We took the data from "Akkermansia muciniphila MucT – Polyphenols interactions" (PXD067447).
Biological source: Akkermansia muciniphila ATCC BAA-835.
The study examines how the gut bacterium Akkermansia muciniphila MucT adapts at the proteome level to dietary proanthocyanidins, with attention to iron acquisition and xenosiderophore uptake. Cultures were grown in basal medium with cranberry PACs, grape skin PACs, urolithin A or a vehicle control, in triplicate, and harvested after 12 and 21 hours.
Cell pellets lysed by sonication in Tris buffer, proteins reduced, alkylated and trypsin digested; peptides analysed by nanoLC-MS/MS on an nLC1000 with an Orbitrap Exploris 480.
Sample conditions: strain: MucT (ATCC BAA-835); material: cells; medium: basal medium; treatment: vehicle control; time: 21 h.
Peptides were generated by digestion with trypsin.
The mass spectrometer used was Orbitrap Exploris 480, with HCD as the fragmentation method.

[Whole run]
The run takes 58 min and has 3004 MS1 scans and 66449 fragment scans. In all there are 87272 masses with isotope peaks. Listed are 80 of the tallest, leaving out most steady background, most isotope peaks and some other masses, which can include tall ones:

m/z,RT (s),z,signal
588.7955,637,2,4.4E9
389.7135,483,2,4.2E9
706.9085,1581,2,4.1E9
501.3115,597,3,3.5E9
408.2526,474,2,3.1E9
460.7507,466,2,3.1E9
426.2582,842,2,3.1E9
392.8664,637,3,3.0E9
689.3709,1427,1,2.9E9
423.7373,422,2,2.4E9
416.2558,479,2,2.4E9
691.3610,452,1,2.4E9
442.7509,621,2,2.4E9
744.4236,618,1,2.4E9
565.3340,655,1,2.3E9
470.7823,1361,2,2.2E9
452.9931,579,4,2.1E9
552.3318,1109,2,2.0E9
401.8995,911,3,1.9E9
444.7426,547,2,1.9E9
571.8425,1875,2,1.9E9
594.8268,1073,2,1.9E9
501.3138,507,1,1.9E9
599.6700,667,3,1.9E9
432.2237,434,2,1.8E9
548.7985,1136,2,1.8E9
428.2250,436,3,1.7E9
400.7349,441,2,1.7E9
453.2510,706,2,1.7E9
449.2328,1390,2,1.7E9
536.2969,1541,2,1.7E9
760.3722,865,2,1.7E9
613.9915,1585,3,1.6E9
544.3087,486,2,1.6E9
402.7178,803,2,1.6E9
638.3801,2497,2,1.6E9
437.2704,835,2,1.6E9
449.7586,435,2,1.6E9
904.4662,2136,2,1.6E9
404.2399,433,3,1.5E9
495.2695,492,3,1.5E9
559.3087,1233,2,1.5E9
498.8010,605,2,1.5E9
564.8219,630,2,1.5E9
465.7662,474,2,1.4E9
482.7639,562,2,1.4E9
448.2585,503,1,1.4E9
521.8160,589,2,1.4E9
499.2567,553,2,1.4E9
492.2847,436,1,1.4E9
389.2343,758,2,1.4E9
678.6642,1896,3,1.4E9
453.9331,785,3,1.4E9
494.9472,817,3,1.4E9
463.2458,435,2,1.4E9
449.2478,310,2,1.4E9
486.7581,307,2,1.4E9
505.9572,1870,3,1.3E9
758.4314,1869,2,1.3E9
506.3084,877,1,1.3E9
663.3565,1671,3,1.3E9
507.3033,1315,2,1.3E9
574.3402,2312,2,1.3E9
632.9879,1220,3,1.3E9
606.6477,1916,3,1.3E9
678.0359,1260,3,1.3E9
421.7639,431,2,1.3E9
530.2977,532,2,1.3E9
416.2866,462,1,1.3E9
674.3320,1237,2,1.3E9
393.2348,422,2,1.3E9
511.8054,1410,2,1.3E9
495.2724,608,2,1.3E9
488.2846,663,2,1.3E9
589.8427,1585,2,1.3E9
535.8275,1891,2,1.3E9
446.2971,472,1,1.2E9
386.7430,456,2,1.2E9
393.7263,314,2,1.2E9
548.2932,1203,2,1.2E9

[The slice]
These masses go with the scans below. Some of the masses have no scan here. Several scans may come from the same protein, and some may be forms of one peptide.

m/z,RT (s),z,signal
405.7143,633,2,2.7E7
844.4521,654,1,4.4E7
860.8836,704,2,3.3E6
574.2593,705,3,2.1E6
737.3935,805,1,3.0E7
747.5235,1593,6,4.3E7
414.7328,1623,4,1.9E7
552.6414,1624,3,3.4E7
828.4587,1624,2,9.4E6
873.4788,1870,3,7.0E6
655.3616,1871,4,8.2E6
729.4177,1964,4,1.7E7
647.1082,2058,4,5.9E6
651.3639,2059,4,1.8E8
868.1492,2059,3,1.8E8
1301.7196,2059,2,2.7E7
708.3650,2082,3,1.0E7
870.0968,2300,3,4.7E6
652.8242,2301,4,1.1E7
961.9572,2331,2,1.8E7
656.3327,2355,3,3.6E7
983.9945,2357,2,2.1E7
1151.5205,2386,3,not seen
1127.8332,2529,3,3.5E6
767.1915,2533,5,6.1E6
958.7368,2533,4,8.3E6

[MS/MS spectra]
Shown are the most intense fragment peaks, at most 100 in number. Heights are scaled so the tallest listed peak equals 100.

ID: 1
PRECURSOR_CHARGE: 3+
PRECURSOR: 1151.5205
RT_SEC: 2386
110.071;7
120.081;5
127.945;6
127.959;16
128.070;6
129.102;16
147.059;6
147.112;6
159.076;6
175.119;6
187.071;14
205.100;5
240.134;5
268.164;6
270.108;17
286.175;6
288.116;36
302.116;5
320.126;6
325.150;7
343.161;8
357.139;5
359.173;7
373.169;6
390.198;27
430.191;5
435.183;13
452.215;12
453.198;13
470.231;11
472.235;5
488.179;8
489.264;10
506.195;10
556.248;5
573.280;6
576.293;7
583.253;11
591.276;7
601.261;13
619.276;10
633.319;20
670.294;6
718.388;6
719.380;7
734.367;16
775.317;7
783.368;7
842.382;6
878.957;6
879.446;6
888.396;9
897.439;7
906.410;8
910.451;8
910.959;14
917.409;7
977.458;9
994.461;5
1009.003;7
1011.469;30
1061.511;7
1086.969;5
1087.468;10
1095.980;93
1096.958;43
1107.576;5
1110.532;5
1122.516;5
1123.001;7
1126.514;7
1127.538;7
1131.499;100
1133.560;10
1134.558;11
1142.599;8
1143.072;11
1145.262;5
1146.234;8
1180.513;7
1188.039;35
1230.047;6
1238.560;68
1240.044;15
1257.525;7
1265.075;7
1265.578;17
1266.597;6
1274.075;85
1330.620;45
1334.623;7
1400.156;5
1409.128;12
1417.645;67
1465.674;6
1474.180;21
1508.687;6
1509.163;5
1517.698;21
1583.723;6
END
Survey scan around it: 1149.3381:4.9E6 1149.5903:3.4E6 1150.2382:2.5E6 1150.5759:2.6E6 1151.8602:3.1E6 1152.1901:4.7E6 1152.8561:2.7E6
Explained peaks: 147.112 is y1, 390.198 is y3, 489.264 is y4, 576.293 is y5, 633.319 is y6, 734.367 is y7, 897.439 is y8, 1011.469 is y9, 1126.514 is y10, 1257.525 is y11, 917.409 is y15 2+, 1095.980 is y18 2+, 1131.499 is y19 2+, 1188.039 is y20 2+, 1238.560 is y21 2+, 1274.075 is y22 2+, 1330.620 is y23 2+, 1417.645 is y24 2+, 1474.180 is y25 2+, 1517.698 is y26 2+, 187.071 is b2, 288.116 is b3, 506.195 is b5, 619.276 is b6, 906.410 is b8, 977.458 is b9, 129.102 is y1-H2O, 373.169 is y3-NH3, 472.235 is y4-NH3, 359.173 is y7-NH3 2+, 994.461 is y9-NH3, 1086.969 is y18-H2O 2+, 1087.468 is y18-NH3 2+, 1123.001 is y19-NH3 2+, 1230.047 is y21-NH3 2+, 1265.075 is y22-H2O 2+, 1265.578 is y22-NH3 2+, 1409.128 is y24-NH3 2+, 1465.674 is y25-NH3 2+, 1508.687 is y26-H2O 2+, 1509.163 is y26-NH3 2+, 270.108 is b3-H2O, 488.179 is b5-H2O, 601.261 is b6-H2O, 775.317 is b7-H2O, 888.396 is b8-H2O, 159.076 is a2, 591.276 is a6, 268.164 is internal LAT-H2O, 286.175 is internal LAT, 302.116 is internal TMS-H2O, 320.126 is internal TMS, 325.150 is internal VNE-H2O, 343.161 is internal VNE, 430.191 is internal SVNE
Putative peptide: GETMSLC[Propionamide]LATLAPMEERQYMDNYTGSVNEK, 0.90
From: Polyribonucleotide nucleotidyltransferase (pnp, B2UNA9)

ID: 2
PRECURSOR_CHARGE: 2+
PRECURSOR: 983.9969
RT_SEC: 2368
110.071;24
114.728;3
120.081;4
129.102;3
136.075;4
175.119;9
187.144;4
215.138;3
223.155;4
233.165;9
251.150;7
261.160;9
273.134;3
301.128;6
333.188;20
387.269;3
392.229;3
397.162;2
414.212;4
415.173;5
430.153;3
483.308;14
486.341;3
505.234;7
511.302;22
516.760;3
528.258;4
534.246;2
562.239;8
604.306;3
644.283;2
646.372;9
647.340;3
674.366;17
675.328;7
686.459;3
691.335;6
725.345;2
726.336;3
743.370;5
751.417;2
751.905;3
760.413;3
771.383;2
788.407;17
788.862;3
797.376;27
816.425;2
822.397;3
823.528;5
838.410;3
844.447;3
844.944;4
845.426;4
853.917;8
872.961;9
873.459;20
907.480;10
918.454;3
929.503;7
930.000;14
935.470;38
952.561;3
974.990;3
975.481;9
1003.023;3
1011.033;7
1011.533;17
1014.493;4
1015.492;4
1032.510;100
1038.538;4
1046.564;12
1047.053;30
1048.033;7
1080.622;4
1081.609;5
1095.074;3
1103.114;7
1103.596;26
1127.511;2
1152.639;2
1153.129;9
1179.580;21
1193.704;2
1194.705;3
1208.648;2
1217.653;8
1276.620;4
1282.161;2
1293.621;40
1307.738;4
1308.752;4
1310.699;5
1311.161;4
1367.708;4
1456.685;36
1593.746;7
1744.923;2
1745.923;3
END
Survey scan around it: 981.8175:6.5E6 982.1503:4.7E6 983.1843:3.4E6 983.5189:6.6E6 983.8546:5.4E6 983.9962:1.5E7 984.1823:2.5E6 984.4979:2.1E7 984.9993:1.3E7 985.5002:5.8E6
Explained peaks: 175.119 is y1, 333.188 is y3, 505.234 is y5, 604.306 is y6, 691.335 is y7, 838.410 is y8, 1179.580 is y11, 1293.621 is y12, 1456.685 is y13, 1593.746 is y14, 797.376 is y14 2+, 853.917 is y15 2+, 261.160 is b2, 511.302 is b4, 674.366 is b5, 788.407 is b6, 935.470 is b7, 1014.493 is y10-H2O, 788.862 is y14-NH3 2+, 771.383 is b6-NH3, 918.454 is b7-NH3, 233.165 is a2, 483.308 is a4, 646.372 is a5, 760.413 is a6, 907.480 is a7, 974.990 is parent-H2O 2+, 975.481 is parent-NH3 2+, 223.155 is internal LH-CO, 251.150 is internal LH, 273.134 is internal HY-CO, 301.128 is internal HY, 414.212 is internal LHY, 415.173 is internal HYN, 528.258 is internal LHYN, 562.239 is internal HYNF, 110.071 is immonium H, 120.081 is immonium F, 136.075 is immonium Y, 1015.492 is y10-H2O M+1
Putative peptide: FILHYNFPPFSVGDTGR, 0.99
From: Polyribonucleotide nucleotidyltransferase (pnp, B2UNA9)
Probably co-isolated: LTNGEEVIAYIGGEGHNLQEHSIVLVR (3+), giving 215.138 is b2, 387.269 is y3, 486.341 is y4, 686.459 is y6, 952.561 is y8, 1080.622 is y9, 1193.704 is y10, 1307.738 is y11

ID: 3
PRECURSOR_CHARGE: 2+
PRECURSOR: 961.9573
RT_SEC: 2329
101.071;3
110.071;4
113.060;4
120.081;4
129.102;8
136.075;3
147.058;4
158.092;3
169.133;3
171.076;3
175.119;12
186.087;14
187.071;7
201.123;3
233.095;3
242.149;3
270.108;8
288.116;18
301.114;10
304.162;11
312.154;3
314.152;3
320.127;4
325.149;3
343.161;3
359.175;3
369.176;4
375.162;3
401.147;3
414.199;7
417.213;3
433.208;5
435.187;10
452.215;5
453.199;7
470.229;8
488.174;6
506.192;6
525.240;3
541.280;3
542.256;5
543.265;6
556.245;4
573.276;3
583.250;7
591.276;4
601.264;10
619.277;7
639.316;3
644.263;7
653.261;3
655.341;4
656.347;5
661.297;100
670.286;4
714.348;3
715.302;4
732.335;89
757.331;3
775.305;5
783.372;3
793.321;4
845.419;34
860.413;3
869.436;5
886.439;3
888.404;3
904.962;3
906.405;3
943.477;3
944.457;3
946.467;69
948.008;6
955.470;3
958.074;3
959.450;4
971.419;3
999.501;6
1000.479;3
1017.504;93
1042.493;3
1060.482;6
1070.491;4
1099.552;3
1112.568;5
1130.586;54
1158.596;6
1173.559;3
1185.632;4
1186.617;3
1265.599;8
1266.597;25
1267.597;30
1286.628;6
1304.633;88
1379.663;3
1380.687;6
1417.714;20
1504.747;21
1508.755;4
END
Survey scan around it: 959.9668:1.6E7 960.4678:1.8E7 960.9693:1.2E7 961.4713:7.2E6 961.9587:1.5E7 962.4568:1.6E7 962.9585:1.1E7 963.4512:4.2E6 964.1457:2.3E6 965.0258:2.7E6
Relative to scan 1, the neutral mass is about 1529.64 Da lighter. Recurring here: scan 1's b2, b3, b5, b6 and b8.
Explained peaks: 175.119 is y1, 304.162 is y2, 433.208 is y3, 661.297 is y5, 732.335 is y6, 845.419 is y7, 946.467 is y8, 1017.504 is y9, 1130.586 is y10, 1304.633 is y11, 1417.714 is y12, 1504.747 is y13, 187.071 is b2, 288.116 is b3, 506.192 is b5, 619.277 is b6, 793.321 is b7, 906.405 is b8, 158.092 is y1-NH3, 715.302 is y6-NH3, 999.501 is y9-H2O, 1000.479 is y9-NH3, 1112.568 is y10-H2O, 1286.628 is y11-H2O, 860.413 is y15-NH3 2+, 270.108 is b3-H2O, 401.147 is b4-H2O, 601.264 is b6-H2O, 775.305 is b7-H2O, 888.404 is b8-H2O, 1060.482 is b10-H2O, 1173.559 is b11-H2O, 201.123 is internal SL, 233.095 is internal TM, 320.127 is internal TMS, 359.175 is internal C[Propionamide]LA
Putative peptide: GETMSLC[Propionamide]LATLAPMEER, 0.90
From: Polyribonucleotide nucleotidyltransferase (pnp, B2UNA9)

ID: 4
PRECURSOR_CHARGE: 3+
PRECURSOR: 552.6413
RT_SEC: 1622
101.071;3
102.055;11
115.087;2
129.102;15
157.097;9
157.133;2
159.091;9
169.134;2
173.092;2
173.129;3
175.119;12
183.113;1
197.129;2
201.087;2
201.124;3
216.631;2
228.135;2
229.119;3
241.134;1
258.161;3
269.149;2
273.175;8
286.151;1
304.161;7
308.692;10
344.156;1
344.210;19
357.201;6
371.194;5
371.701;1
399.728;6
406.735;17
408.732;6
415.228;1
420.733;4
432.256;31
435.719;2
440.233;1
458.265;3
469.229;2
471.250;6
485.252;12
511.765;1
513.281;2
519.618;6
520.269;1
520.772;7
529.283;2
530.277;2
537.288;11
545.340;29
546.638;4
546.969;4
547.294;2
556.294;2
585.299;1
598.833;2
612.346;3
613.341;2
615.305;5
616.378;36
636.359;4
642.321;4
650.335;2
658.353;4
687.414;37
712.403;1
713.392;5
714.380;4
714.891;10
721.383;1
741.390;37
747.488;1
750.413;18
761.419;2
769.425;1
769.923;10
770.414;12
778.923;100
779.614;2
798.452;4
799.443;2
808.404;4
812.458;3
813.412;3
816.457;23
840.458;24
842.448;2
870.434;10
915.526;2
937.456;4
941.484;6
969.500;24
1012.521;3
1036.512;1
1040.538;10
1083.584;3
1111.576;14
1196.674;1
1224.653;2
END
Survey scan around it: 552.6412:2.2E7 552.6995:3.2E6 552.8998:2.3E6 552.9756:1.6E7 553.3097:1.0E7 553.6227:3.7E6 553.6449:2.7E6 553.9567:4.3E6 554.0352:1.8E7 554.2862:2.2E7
Explained peaks: 175.119 is y1, 304.161 is y2, 432.256 is y3, 216.631 is y3 2+, 545.340 is y4, 273.175 is y4 2+, 616.378 is y5, 308.692 is y5 2+, 687.414 is y6, 344.210 is y6 2+, 816.457 is y7, 408.732 is y7 2+, 915.526 is y8, 458.265 is y8 2+, 658.353 is y11 2+, 714.891 is y12 2+, 750.413 is y13 2+, 778.923 is y14 2+, 519.618 is y14 3+, 157.097 is b2, 228.135 is b3, 612.346 is b6, 741.390 is b7, 371.194 is b7 2+, 840.458 is b8, 420.733 is b8 2+, 969.500 is b9, 485.252 is b9 2+, 1040.538 is b10, 520.772 is b10 2+, 1111.576 is b11, 556.294 is b11 2+, 1224.653 is b12, 286.151 is y2-H2O, 415.228 is y3-NH3, 798.452 is y7-H2O, 399.728 is y7-H2O 2+, 769.923 is y14-H2O 2+, 770.414 is y14-NH3 2+, 511.765 is b10-H2O 2+, 129.102 is a2, 713.392 is a7, 812.458 is a8, 1083.584 is a11, 546.638 is parent-H2O 3+, 546.969 is parent-NH3 3+, 173.092 is internal EA-CO, 201.087 is internal EA, 201.124 is internal EV-CO, 229.119 is internal EV, 102.055 is immonium E
Putative peptide: VGALRDEVEAAIKER, 0.99
From: Polyribonucleotide nucleotidyltransferase (pnp, B2UNA9)
Probably co-isolated: KQEASAVGTKPVVQLWVEGDVPHQR (5+), giving 440.233 is y3, 537.288 is y4, 615.305 is b6, 636.359 is y5, 714.380 is b7, 808.404 is y7, 1036.512 is y9

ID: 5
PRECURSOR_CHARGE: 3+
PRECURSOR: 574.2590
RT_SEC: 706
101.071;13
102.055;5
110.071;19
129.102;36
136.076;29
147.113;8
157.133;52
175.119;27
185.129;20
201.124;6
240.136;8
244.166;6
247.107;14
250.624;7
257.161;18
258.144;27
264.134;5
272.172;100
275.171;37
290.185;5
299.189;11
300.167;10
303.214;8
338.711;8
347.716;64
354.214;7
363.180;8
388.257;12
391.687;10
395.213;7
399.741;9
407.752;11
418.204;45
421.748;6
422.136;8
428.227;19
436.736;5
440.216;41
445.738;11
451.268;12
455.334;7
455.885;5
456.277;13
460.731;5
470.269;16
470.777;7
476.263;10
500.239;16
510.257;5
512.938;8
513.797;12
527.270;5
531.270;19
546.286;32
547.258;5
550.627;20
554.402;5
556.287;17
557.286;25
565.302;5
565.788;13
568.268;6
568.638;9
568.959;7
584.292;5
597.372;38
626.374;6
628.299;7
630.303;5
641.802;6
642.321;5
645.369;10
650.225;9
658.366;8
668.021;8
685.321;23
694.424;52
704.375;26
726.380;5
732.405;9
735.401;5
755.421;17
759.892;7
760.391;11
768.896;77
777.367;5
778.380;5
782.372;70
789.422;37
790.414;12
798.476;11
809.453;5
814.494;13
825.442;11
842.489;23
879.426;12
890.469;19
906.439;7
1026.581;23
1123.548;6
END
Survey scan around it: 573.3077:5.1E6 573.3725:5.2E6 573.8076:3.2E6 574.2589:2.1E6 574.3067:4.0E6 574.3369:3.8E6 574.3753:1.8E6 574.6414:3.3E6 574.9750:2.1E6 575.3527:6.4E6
Explained peaks: 175.119 is y1, 303.214 is y2, 645.369 is y5, 732.405 is y6, 789.422 is y7, 395.213 is y7 2+, 890.469 is y8, 445.738 is y8 2+, 527.270 is y9 2+, 584.292 is y10 2+, 641.802 is y11 2+, 436.736 is y8-H2O 2+, 422.136 is b3-NH3, 650.225 is b5-H2O, 101.071 is a1, 264.134 is a2, 102.055 is immonium E, 136.076 is immonium Y
Putative peptide: QYM[Oxidation]DNYTGSVNEKR, 0.90
From: Polyribonucleotide nucleotidyltransferase (pnp, B2UNA9)
Probably co-isolated: KKVVVEDLDPPAGKPK (3+), giving 147.113 is y1, 244.166 is y2, 455.334 is b4, 554.402 is b5, 597.372 is y6, 694.424 is y7, 798.476 is b7, 809.453 is y8, 1026.581 is b9

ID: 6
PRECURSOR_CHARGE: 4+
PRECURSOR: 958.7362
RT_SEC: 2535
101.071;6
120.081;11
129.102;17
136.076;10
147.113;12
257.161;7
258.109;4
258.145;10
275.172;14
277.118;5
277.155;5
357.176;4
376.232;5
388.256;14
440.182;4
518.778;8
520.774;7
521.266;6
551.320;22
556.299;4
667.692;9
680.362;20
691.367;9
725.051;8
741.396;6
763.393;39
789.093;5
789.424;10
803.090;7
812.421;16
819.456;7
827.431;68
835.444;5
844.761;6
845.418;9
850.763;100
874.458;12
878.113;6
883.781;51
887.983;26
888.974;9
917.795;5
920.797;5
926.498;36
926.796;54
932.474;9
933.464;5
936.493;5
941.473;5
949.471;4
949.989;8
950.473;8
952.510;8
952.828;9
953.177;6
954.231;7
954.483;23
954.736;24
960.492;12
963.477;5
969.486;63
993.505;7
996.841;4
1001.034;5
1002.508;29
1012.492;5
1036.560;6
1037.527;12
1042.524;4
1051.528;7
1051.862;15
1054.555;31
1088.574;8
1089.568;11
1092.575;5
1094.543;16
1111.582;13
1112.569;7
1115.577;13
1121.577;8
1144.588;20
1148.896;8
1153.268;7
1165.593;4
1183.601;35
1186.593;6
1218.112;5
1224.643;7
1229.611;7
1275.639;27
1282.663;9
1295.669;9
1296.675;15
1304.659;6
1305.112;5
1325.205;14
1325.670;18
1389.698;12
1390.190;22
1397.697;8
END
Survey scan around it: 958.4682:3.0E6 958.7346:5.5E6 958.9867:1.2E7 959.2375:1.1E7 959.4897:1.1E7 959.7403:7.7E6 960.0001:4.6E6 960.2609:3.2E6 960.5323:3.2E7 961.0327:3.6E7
Against scan 4, this peptide measures about 2176.01 Da heavier. Recurring here: that scan's b7, b9, b10 2+, b11, b11 2+ and b12. Moved by the same mass, divided by the ion's charge: scan 4's y3 2+ to 1304.659 (y21 2+ here).
Explained peaks: 147.113 is y1, 275.172 is y2, 388.256 is y3, 551.320 is y4, 680.362 is y5, 827.431 is y6, 926.498 is y7, 1054.555 is y8, 1183.601 is y9, 1282.663 is y10, 1397.697 is y11, 1304.659 is y21 2+, 741.396 is b7, 969.486 is b9, 520.774 is b10 2+, 1111.582 is b11, 556.299 is b11 2+, 1224.643 is b12, 819.456 is b15 2+, 887.983 is b16 2+, 1001.034 is b18 2+, 667.692 is b18 3+, 1036.560 is b19 2+, 691.367 is b19 3+, 725.051 is b20 3+, 1144.588 is b21 2+, 763.393 is b21 3+, 1218.112 is b22 2+, 812.421 is b22 3+, 1275.639 is b23 2+, 850.763 is b23 3+, 883.781 is b24 3+, 1389.698 is b25 2+, 926.796 is b25 3+, 1002.508 is b27 3+, 1051.528 is b28 3+, 1094.543 is b29 3+, 1148.896 is b30 3+, 1186.593 is b31 3+, 257.161 is y2-H2O, 258.145 is y2-NH3, 1037.527 is y8-NH3, 518.778 is y8-H2O 2+, 1165.593 is y9-H2O, 129.102 is a2, 954.231 is parent-H2O 4+, 954.483 is parent-NH3 4+, 258.109 is internal EQ, 277.118 is internal FE, 277.155 is internal YI, 357.176 is internal VEQ, 440.182 is internal FEY, 101.071 is immonium Q, 120.081 is immonium F, 136.076 is immonium Y, 954.736 is parent-NH3 4+ M+1, 1051.862 is b28 3+ M+1, 1390.190 is b25 2+ M+1
Putative peptide: VGALRDEVEAAIKERHPEATDFDVEQVFEYIQK, 0.99
From: Polyribonucleotide nucleotidyltransferase (pnp, B2UNA9)

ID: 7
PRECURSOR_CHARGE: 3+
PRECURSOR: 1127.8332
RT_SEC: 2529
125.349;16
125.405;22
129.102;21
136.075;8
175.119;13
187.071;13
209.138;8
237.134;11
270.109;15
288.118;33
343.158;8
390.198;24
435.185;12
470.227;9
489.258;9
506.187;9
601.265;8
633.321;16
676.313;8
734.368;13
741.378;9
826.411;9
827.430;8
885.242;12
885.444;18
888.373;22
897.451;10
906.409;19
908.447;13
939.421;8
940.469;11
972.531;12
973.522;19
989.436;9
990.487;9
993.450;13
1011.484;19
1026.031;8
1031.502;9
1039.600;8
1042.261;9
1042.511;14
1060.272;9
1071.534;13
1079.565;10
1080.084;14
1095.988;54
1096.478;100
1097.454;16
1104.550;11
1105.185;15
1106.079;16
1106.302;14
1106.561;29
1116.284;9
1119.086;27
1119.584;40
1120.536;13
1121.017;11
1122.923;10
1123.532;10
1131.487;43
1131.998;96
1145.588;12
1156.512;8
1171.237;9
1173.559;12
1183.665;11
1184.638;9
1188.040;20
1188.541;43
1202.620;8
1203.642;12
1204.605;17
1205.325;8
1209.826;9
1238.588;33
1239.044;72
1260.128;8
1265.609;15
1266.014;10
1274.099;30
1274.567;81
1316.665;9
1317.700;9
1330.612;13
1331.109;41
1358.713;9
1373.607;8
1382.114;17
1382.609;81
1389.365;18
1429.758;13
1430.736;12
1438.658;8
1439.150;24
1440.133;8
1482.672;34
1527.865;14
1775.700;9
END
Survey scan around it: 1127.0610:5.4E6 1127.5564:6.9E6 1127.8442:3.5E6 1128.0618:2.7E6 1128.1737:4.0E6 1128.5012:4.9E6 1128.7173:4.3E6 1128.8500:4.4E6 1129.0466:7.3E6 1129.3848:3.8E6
Against scan 1, the neutral mass is about 71.06 Da lighter. Recurring here: scan 1's y6, y7, y9, y18 2+, y19 2+, y20 2+, y22 2+ and y23 2+. Moved by the same mass, divided by the ion's charge: that scan's b9 to 906.409, y24 2+ to 1382.114, y25 2+ to 1438.658.
Explained peaks: 390.198 is y3, 489.258 is y4, 633.321 is y6, 734.368 is y7, 1011.484 is y9, 1095.988 is y18 2+, 1131.487 is y19 2+, 1188.040 is y20 2+, 1274.099 is y22 2+, 1330.612 is y23 2+, 1382.114 is y24 2+, 1438.658 is y25 2+, 187.071 is b2, 288.118 is b3, 506.187 is b5, 906.409 is b9, 1120.536 is b11, 129.102 is y1-H2O, 993.450 is y9-H2O, 1373.607 is y24-NH3 2+, 270.109 is b3-H2O, 601.265 is b6-H2O, 989.436 is b10-H2O, 1173.559 is b12-H2O, 343.158 is internal VNE, 136.075 is immonium Y, 1131.998 is y19 2+ M+1, 1188.541 is y20 2+ M+1, 1439.150 is y25 2+ M+1
Putative peptide: GETMSLCLATLAPMEERQYMDNYTGSVNEK, 0.90
From: Polyribonucleotide nucleotidyltransferase (pnp, B2UNA9)

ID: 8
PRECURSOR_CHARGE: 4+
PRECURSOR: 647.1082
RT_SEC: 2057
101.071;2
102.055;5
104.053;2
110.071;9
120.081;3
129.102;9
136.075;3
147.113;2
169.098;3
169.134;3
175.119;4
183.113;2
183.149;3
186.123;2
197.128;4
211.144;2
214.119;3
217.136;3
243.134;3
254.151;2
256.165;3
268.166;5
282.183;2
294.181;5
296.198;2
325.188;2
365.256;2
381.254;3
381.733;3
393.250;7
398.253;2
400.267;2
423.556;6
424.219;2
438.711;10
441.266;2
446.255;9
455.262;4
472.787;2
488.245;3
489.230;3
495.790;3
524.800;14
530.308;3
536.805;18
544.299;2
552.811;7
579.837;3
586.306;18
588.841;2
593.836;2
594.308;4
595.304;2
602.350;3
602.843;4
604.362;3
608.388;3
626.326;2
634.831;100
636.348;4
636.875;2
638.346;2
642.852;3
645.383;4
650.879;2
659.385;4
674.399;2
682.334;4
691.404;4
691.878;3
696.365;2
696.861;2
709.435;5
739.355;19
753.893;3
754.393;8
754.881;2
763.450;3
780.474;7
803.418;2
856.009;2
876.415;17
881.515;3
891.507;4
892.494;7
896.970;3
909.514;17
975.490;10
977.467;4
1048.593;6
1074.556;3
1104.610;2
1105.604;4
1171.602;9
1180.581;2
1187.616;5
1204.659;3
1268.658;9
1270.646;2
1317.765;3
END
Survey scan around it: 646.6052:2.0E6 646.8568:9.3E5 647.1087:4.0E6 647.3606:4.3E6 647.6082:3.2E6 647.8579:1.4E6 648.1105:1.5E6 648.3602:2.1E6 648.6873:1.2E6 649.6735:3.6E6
Explained peaks: 175.119 is y1, 595.304 is y5, 682.334 is y6, 739.355 is y7, 876.415 is y8, 438.711 is y8 2+, 975.490 is y9, 488.245 is y9 2+, 1074.556 is y10, 1171.602 is y11, 586.306 is y11 2+, 1268.658 is y12, 634.831 is y12 2+, 423.556 is y12 3+, 763.450 is b7, 892.494 is b8, 1105.604 is b10, 1204.659 is b11, 602.843 is b11 2+, 1317.765 is b12, 659.385 is b12 2+, 626.326 is y12-NH3 2+, 674.399 is b6-H2O, 544.299 is b10-H2O 2+, 593.836 is b11-H2O 2+, 650.879 is b12-NH3 2+, 197.128 is a2, 642.852 is parent-NH3 4+, 183.149 is internal PL-CO, 186.123 is internal VN-CO, 211.144 is internal PL, 214.119 is internal VN, 294.181 is internal PPV, 296.198 is internal PVV, 393.250 is internal PPVV, 530.308 is internal PPVVH, 101.071 is immonium Q, 102.055 is immonium E, 104.053 is immonium M, 110.071 is immonium H, 120.081 is immonium F
Putative peptide: [Gln->pyro-Glu]-QLRPLTAEVNVLPPVVHGSAMFAR, 0.99
From: Polyribonucleotide nucleotidyltransferase (pnp, B2UNA9)

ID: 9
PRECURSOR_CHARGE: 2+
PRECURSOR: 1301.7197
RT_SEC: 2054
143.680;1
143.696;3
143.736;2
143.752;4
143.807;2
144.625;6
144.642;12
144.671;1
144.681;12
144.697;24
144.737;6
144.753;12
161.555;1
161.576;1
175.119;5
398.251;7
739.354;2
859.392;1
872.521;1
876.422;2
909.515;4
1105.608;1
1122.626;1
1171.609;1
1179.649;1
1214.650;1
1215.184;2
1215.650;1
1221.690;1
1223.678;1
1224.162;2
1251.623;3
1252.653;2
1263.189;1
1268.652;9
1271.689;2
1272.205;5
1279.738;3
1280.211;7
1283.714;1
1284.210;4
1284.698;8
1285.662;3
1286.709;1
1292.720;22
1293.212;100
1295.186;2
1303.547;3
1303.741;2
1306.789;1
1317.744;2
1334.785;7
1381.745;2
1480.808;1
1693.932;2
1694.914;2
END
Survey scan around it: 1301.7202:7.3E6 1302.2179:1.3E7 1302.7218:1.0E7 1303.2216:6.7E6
Against scan 8, the neutral mass is about 17.02 Da heavier. Shared peaks include scan 8's y1, y7, y8, y11 and y12. Shifted by that mass: that scan's b8 to 909.515, b10 to 1122.626, b11 to 1221.690, b12 to 1334.785.
Explained peaks: 175.119 is y1, 739.354 is y7, 876.422 is y8, 1171.609 is y11, 1268.652 is y12, 1381.745 is y13, 1480.808 is y14, 1693.932 is y16, 398.251 is b3, 909.515 is b8, 1122.626 is b10, 1221.690 is b11, 1334.785 is b12, 1105.608 is b21 2+, 1214.650 is b23 2+, 859.392 is y8-NH3, 1251.623 is y12-NH3, 1317.744 is b12-NH3, 1306.789 is a12, 1292.720 is parent-H2O 2+, 1293.212 is parent-NH3 2+
Putative peptide: QLRPLTAEVNVLPPVVHGSAMFAR, 0.90
From: Polyribonucleotide nucleotidyltransferase (pnp, B2UNA9)

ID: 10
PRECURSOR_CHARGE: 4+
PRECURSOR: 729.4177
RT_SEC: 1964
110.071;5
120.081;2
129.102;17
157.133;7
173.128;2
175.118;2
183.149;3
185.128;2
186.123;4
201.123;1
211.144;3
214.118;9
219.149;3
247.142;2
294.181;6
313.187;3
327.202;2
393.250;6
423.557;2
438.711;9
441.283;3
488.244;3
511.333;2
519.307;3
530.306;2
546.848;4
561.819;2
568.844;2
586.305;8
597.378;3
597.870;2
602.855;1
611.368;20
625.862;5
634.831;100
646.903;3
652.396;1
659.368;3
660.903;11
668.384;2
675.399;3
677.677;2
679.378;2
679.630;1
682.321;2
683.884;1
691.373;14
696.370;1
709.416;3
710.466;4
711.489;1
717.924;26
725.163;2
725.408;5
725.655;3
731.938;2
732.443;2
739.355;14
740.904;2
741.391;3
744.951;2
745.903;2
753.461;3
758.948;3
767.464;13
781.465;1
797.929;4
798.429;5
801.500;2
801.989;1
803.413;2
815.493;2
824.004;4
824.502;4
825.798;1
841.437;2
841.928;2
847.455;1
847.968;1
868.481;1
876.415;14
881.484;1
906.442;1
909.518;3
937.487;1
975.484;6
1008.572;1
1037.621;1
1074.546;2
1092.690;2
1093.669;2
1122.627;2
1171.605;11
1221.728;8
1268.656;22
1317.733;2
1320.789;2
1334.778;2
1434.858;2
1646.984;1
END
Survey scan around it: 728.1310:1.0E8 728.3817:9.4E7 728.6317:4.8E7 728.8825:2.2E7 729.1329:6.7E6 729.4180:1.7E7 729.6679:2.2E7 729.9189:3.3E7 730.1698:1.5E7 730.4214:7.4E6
Against scan 9, this peptide measures about 312.22 Da heavier. The peaks in common include scan 9's y1, y7, y8, y11 and y12. Shifted by that mass: that scan's b3 to 710.466 (b6 here), b8 to 1221.728 (b11 here), b12 to 1646.984 (b15 here).
Explained peaks: 175.118 is y1, 739.355 is y7, 876.415 is y8, 438.711 is y8 2+, 975.484 is y9, 488.244 is y9 2+, 1074.546 is y10, 1171.605 is y11, 586.305 is y11 2+, 1268.656 is y12, 634.831 is y12 2+, 423.557 is y12 3+, 691.373 is y13 2+, 740.904 is y14 2+, 797.929 is y15 2+, 847.455 is y16 2+, 185.128 is b2, 441.283 is b4, 710.466 is b6, 511.333 is b9 2+, 1092.690 is b10, 546.848 is b10 2+, 1221.728 is b11, 611.368 is b11 2+, 1320.789 is b12, 660.903 is b12 2+, 717.924 is b13 2+, 767.464 is b14 2+, 1646.984 is b15, 824.004 is b15 2+, 602.855 is b11-NH3 2+, 652.396 is b12-NH3 2+, 709.416 is b13-NH3 2+, 758.948 is b14-NH3 2+, 815.493 is b15-NH3 2+, 157.133 is a2, 725.163 is parent-NH3 4+, 183.149 is internal PL-CO, 186.123 is internal VN-CO, 211.144 is internal PL, 214.118 is internal VN, 294.181 is internal PPV, 313.187 is internal VNV, 327.202 is internal NVL, 393.250 is internal PPVV, 530.306 is internal PPVVH, 110.071 is immonium H, 120.081 is immonium F, 725.408 is parent-NH3 4+ M+1, 725.655 is parent-NH3 4+ M+2, 798.429 is y15 2+ M+1, 824.502 is b15 2+ M+1
Putative peptide: ALKQLRPLTAEVNVLPPVVHGSAMFAR, 0.99
From: Polyribonucleotide nucleotidyltransferase (pnp, B2UNA9)

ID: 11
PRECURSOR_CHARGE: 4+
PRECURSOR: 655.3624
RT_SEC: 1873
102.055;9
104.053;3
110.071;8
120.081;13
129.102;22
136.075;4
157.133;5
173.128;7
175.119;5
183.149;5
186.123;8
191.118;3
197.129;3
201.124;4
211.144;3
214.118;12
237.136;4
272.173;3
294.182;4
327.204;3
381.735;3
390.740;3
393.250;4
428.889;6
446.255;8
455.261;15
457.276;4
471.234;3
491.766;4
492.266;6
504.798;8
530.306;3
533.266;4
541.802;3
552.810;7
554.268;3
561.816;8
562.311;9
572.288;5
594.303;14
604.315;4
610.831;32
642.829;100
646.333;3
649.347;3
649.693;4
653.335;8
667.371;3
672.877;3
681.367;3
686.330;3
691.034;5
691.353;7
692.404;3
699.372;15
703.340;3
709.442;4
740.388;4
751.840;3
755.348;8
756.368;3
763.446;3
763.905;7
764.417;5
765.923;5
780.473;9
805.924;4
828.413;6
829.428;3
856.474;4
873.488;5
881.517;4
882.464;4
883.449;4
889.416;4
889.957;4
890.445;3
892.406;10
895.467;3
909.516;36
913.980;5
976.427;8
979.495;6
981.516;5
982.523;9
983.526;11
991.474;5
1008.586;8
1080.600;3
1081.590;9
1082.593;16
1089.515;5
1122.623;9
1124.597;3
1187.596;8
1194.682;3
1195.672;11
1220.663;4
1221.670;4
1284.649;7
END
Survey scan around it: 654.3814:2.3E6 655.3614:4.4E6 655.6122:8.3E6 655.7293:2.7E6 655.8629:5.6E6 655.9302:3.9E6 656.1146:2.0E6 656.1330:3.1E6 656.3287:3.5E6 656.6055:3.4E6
Relative to scan 9, the neutral mass is about 16.00 Da heavier. Shared peaks include that scan's b8, b10 and y1. Moved by the same mass: scan 9's y7 to 755.348, y8 to 892.406, y11 to 1187.596, y12 to 1284.649.
Explained peaks: 175.119 is y1, 755.348 is y7, 892.406 is y8, 991.474 is y9, 1187.596 is y11, 594.303 is y11 2+, 1284.649 is y12, 642.829 is y12 2+, 428.889 is y12 3+, 699.372 is y13 2+, 805.924 is y15 2+, 709.442 is b6, 780.473 is b7, 390.740 is b7 2+, 909.516 is b8, 455.261 is b8 2+, 1008.586 is b9, 504.798 is b9 2+, 1122.623 is b10, 561.816 is b10 2+, 691.353 is y7-CH4SO, 828.413 is y8-CH4SO, 610.831 is y12-CH4SO 2+, 667.371 is y13-CH4SO 2+, 740.388 is y14-NH3 2+, 191.118 is b3-NH3 2+, 692.404 is b6-NH3, 763.446 is b7-NH3, 381.735 is b7-H2O 2+, 446.255 is b8-H2O 2+, 552.810 is b10-H2O 2+, 881.517 is a8, 183.149 is internal PL-CO, 186.123 is internal VN-CO, 197.129 is internal PV, 211.144 is internal PL, 214.118 is internal VN, 294.182 is internal PPV, 327.204 is internal NVL, 393.250 is internal PPVV, 530.306 is internal PPVVH, 102.055 is immonium E, 104.053 is immonium M, 110.071 is immonium H, 120.081 is immonium F
Putative peptide: QLRPLTAEVNVLPPVVHGSAM[Oxidation]FAR, 0.99
From: Polyribonucleotide nucleotidyltransferase (pnp, B2UNA9)
Probably co-isolated: HVFSTNQENFLMDGKPVKIISGEMHYPR (5+), giving 237.136 is b2, 272.173 is y2, 471.234 is b4, 686.330 is b6, 976.427 is y8, 1089.515 is y9

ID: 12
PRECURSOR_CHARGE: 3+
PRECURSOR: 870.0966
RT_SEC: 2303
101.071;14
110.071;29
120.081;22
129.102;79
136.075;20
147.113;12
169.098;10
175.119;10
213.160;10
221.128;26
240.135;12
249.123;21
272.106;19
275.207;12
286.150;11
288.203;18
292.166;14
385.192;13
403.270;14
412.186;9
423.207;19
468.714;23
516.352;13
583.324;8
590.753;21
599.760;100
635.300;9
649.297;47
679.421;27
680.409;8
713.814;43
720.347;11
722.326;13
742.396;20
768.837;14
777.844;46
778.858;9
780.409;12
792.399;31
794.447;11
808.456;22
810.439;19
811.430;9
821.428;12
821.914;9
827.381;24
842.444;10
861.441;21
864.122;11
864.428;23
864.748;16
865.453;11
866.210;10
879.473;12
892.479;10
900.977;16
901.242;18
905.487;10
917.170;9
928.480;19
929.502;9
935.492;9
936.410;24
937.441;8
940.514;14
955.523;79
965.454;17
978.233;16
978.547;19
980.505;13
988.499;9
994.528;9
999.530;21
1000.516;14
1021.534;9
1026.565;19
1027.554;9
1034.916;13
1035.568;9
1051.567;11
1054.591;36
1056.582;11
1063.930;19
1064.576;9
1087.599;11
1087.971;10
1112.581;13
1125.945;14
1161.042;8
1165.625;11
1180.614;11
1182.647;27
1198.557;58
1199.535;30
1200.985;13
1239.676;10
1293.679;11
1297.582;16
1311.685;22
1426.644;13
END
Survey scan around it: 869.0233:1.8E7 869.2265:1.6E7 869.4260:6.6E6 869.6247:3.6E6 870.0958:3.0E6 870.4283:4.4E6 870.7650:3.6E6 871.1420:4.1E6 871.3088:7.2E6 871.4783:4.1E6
Explained peaks: 147.113 is y1, 275.207 is y2, 403.270 is y3, 516.352 is y4, 679.421 is y5, 808.456 is y6, 955.523 is y7, 1054.591 is y8, 1182.647 is y9, 1311.685 is y10, 980.505 is y16 2+, 286.150 is b2, 423.207 is b3, 649.297 is b5, 720.347 is b6, 936.410 is b8, 468.714 is b8 2+, 599.760 is b10 2+, 1297.582 is b11, 1426.644 is b12, 713.814 is b12 2+, 777.844 is b13 2+, 827.381 is b14 2+, 129.102 is y1-H2O, 1165.625 is y9-NH3, 583.324 is y9-NH3 2+, 1293.679 is y10-H2O, 590.753 is b10-H2O 2+, 768.837 is b13-H2O 2+, 864.428 is parent-NH3 3+, 101.071 is immonium Q, 110.071 is immonium H, 120.081 is immonium F, 136.075 is immonium Y
Putative peptide: ERHPEATDFDVEQVFEYIQKK, 0.99
From: Polyribonucleotide nucleotidyltransferase (pnp, B2UNA9)

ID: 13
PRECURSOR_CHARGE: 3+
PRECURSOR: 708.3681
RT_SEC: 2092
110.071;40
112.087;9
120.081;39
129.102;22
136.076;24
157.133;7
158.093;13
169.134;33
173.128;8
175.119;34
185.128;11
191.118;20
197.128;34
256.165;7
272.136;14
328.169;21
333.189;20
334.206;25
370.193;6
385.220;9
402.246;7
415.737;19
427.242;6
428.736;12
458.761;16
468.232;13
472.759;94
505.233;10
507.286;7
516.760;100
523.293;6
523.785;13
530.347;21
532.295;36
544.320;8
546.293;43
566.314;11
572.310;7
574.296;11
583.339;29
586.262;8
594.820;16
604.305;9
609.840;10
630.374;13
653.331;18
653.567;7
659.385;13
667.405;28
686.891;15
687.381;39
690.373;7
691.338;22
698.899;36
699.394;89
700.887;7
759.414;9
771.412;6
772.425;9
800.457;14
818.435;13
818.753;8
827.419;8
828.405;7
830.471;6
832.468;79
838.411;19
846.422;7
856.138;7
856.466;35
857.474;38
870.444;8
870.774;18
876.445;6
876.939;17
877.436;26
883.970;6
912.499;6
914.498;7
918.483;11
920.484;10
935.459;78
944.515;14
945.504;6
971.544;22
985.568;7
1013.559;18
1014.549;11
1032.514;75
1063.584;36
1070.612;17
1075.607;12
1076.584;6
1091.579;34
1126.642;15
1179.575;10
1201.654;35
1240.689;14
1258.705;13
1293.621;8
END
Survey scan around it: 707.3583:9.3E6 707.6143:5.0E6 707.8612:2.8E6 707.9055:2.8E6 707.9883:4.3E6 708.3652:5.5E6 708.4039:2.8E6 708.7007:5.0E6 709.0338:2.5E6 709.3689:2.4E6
Relative to scan 2, this peptide measures about 156.10 Da heavier. Shared peaks include that scan's y1, y3, y5, y6, y7, y8, y11 and y12. Moved by the same mass: that scan's b4 to 667.405 (b5 here), b5 to 830.471 (b6 here), b6 to 944.515 (b7 here), b7 to 1091.579 (b8 here).
Explained peaks: 175.119 is y1, 333.189 is y3, 505.233 is y5, 604.305 is y6, 691.338 is y7, 838.411 is y8, 935.459 is y9, 468.232 is y9 2+, 1032.514 is y10, 516.760 is y10 2+, 1179.575 is y11, 1293.621 is y12, 530.347 is b4, 667.405 is b5, 334.206 is b5 2+, 830.471 is b6, 415.737 is b6 2+, 944.515 is b7, 472.759 is b7 2+, 1091.579 is b8, 546.293 is b8 2+, 594.820 is b9 2+, 158.093 is y1-NH3, 1063.584 is a8, 110.071 is immonium H, 112.087 is immonium R-NH3, 120.081 is immonium F, 136.076 is immonium Y
Putative peptide: RFILHYNFPPFSVGDTGR, 0.99
From: Polyribonucleotide nucleotidyltransferase (pnp, B2UNA9)

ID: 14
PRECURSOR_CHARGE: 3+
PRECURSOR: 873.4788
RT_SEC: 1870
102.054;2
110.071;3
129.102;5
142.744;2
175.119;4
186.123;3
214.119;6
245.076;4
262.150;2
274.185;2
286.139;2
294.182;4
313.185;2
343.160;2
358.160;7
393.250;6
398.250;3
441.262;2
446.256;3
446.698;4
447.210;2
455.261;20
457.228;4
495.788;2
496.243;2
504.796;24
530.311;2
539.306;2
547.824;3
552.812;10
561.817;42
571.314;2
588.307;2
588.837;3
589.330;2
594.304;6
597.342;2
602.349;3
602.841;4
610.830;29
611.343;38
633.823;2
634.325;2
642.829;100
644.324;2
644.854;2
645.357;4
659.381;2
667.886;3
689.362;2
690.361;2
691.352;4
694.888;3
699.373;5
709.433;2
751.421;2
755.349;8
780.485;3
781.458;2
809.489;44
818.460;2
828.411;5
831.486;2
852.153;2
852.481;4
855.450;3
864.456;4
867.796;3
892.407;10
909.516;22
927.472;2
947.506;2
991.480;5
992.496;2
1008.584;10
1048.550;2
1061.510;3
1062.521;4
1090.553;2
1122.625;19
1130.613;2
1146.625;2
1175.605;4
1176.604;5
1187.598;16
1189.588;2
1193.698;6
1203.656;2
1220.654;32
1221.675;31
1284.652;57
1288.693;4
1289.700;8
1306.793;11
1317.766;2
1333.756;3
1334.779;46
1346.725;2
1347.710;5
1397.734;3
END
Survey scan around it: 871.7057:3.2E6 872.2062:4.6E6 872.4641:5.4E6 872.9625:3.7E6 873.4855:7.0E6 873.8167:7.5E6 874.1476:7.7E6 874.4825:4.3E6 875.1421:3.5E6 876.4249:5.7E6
The same neutral mass as scan 11, in a different charge state and at about the same time. Shared peaks include that scan's y7, y8, y9, y11, y11 2+, y12, y12 2+ and y13 2+.
Explained peaks: 175.119 is y1, 755.349 is y7, 892.407 is y8, 991.480 is y9, 496.243 is y9 2+, 1090.553 is y10, 1187.598 is y11, 594.304 is y11 2+, 1284.652 is y12, 642.829 is y12 2+, 1397.734 is y13, 699.373 is y13 2+, 398.250 is b3, 709.433 is b6, 909.516 is b8, 455.261 is b8 2+, 1008.584 is b9, 504.796 is b9 2+, 1122.625 is b10, 561.817 is b10 2+, 611.343 is b11 2+, 1334.779 is b12, 667.886 is b12 2+, 691.352 is y7-CH4SO, 828.411 is y8-CH4SO, 1220.654 is y12-CH4SO, 610.830 is y12-CH4SO 2+, 633.823 is y12-H2O 2+, 690.361 is y13-H2O 2+, 446.256 is b8-H2O 2+, 495.788 is b9-H2O 2+, 552.812 is b10-H2O 2+, 602.349 is b11-H2O 2+, 602.841 is b11-NH3 2+, 1317.766 is b12-NH3, 659.381 is b12-NH3 2+, 867.796 is parent-NH3 3+, 186.123 is internal VN-CO, 214.119 is internal VN, 294.182 is internal PPV, 313.185 is internal VNV, 343.160 is internal EVN, 393.250 is internal PPVV, 530.311 is internal PPVVH, 102.054 is immonium E, 110.071 is immonium H, 634.325 is y12-H2O 2+ M+1
Putative peptide: QLRPLTAEVNVLPPVVHGSAM[Oxidation]FAR, 0.99
From: Polyribonucleotide nucleotidyltransferase (pnp, B2UNA9)

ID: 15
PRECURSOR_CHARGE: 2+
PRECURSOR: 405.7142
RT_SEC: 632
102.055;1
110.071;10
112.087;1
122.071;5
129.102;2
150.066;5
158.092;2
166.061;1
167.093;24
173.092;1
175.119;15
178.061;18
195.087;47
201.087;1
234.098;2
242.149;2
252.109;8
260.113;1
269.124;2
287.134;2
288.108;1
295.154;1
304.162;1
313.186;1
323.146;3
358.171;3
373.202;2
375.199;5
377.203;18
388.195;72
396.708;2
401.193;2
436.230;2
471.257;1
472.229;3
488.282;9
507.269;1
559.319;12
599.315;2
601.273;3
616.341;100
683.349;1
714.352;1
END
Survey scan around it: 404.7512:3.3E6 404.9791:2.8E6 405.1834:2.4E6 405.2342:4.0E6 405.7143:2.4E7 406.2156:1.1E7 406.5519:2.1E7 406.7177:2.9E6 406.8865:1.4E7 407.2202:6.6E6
Explained peaks: 175.119 is y1, 304.162 is y2, 375.199 is y3, 488.282 is y4, 559.319 is y5, 616.341 is y6, 377.203 is y7 2+, 195.087 is b2, 252.109 is b3, 323.146 is b4, 436.230 is b5, 507.269 is b6, 158.092 is y1-NH3, 287.134 is y2-NH3, 358.171 is y3-NH3, 471.257 is y4-NH3, 599.315 is y6-NH3, 234.098 is b3-H2O, 167.093 is a2, 295.154 is a4, 396.708 is parent-H2O 2+, 173.092 is internal AE-CO, 201.087 is internal AE, 242.149 is internal GAL, 313.186 is internal GALA, 102.055 is immonium E, 110.071 is immonium H, 112.087 is immonium R-NH3
Putative peptide: GHGALAER, 0.99
From: Polyribonucleotide nucleotidyltransferase (pnp, B2UNA9)

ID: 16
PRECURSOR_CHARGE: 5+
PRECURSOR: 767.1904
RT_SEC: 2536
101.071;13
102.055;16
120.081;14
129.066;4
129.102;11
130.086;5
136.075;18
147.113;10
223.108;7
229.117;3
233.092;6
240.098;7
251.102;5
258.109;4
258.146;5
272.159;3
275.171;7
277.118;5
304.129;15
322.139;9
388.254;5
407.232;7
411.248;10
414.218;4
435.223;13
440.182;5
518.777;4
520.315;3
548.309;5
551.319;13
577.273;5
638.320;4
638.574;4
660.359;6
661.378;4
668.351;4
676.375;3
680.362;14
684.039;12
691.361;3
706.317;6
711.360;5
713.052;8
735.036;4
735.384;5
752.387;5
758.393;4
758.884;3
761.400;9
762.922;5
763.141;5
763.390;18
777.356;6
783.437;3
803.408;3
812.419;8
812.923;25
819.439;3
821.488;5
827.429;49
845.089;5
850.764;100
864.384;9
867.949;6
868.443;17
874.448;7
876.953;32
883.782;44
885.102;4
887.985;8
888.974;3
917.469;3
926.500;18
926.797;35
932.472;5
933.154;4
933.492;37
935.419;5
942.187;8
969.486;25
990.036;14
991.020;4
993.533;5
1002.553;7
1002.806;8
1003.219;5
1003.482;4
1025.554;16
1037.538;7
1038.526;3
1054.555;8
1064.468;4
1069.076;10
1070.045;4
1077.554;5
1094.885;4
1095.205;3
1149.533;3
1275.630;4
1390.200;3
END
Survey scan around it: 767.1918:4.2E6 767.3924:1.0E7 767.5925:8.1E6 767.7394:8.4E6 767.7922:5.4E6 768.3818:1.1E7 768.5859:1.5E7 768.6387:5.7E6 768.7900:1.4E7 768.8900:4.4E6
Same neutral mass as scan 6, at another charge and at about the same time. Shared peaks include that scan's y1, y2, y3, y4, y5, y6, y7 and y8.
Explained peaks: 147.113 is y1, 275.171 is y2, 388.254 is y3, 551.319 is y4, 680.362 is y5, 827.429 is y6, 414.218 is y6 2+, 926.500 is y7, 1054.555 is y8, 969.486 is b9, 887.985 is b16 2+, 691.361 is b19 3+, 763.390 is b21 3+, 812.419 is b22 3+, 1275.630 is b23 2+, 850.764 is b23 3+, 883.782 is b24 3+, 926.797 is b25 3+, 130.086 is y1-NH3, 258.146 is y2-NH3, 1037.538 is y8-NH3, 518.777 is y8-H2O 2+, 129.102 is a2, 129.066 is internal GA, 229.117 is internal EV, 240.098 is internal EQ-H2O, 258.109 is internal EQ, 277.118 is internal FE, 440.182 is internal FEY, 101.071 is immonium Q, 102.055 is immonium E, 120.081 is immonium F, 136.075 is immonium Y
Putative peptide: VGALRDEVEAAIKERHPEATDFDVEQVFEYIQK, 0.99
From: Polyribonucleotide nucleotidyltransferase (pnp, B2UNA9)

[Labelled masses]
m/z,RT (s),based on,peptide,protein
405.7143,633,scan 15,GHGALAER,pnp
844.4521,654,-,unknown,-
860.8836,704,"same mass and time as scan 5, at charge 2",QYM[Oxidation]DNYTGSVNEKR,pnp
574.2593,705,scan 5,QYM[Oxidation]DNYTGSVNEKR,pnp
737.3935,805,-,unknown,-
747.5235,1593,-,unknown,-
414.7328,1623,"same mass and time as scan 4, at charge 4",VGALRDEVEAAIKER,pnp
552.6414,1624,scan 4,VGALRDEVEAAIKER,pnp
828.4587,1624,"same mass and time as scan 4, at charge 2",VGALRDEVEAAIKER,pnp
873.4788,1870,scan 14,QLRPLTAEVNVLPPVVHGSAM[Oxidation]FAR,pnp
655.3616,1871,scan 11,QLRPLTAEVNVLPPVVHGSAM[Oxidation]FAR,pnp
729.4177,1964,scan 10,ALKQLRPLTAEVNVLPPVVHGSAMFAR,pnp
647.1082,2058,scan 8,[Gln->pyro-Glu]-QLRPLTAEVNVLPPVVHGSAMFAR,pnp
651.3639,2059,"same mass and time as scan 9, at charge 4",QLRPLTAEVNVLPPVVHGSAMFAR,pnp
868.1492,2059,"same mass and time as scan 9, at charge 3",QLRPLTAEVNVLPPVVHGSAMFAR,pnp
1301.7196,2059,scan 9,QLRPLTAEVNVLPPVVHGSAMFAR,pnp
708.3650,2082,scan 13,RFILHYNFPPFSVGDTGR,pnp
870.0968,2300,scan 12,ERHPEATDFDVEQVFEYIQKK,pnp
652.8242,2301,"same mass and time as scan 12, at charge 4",ERHPEATDFDVEQVFEYIQKK,pnp
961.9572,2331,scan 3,GETMSLC[Propionamide]LATLAPMEER,pnp
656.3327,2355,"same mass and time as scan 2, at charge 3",FILHYNFPPFSVGDTGR,pnp
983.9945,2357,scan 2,FILHYNFPPFSVGDTGR,pnp
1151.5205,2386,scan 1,GETMSLC[Propionamide]LATLAPMEERQYMDNYTGSVNEK,pnp
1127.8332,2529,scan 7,GETMSLCLATLAPMEERQYMDNYTGSVNEK,pnp
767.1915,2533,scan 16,VGALRDEVEAAIKERHPEATDFDVEQVFEYIQK,pnp
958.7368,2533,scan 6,VGALRDEVEAAIKERHPEATDFDVEQVFEYIQK,pnp

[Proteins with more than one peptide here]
- Scans 1, 2, 3, 4, 5, 6, 7, 8, 9, 10, 11, 12, 13, 14, 15 and 16: 11 peptides of Polyribonucleotide nucleotidyltransferase (pnp, B2UNA9). These scans cover residues 269-302, 319-393 and 403-410 of its 714 residues.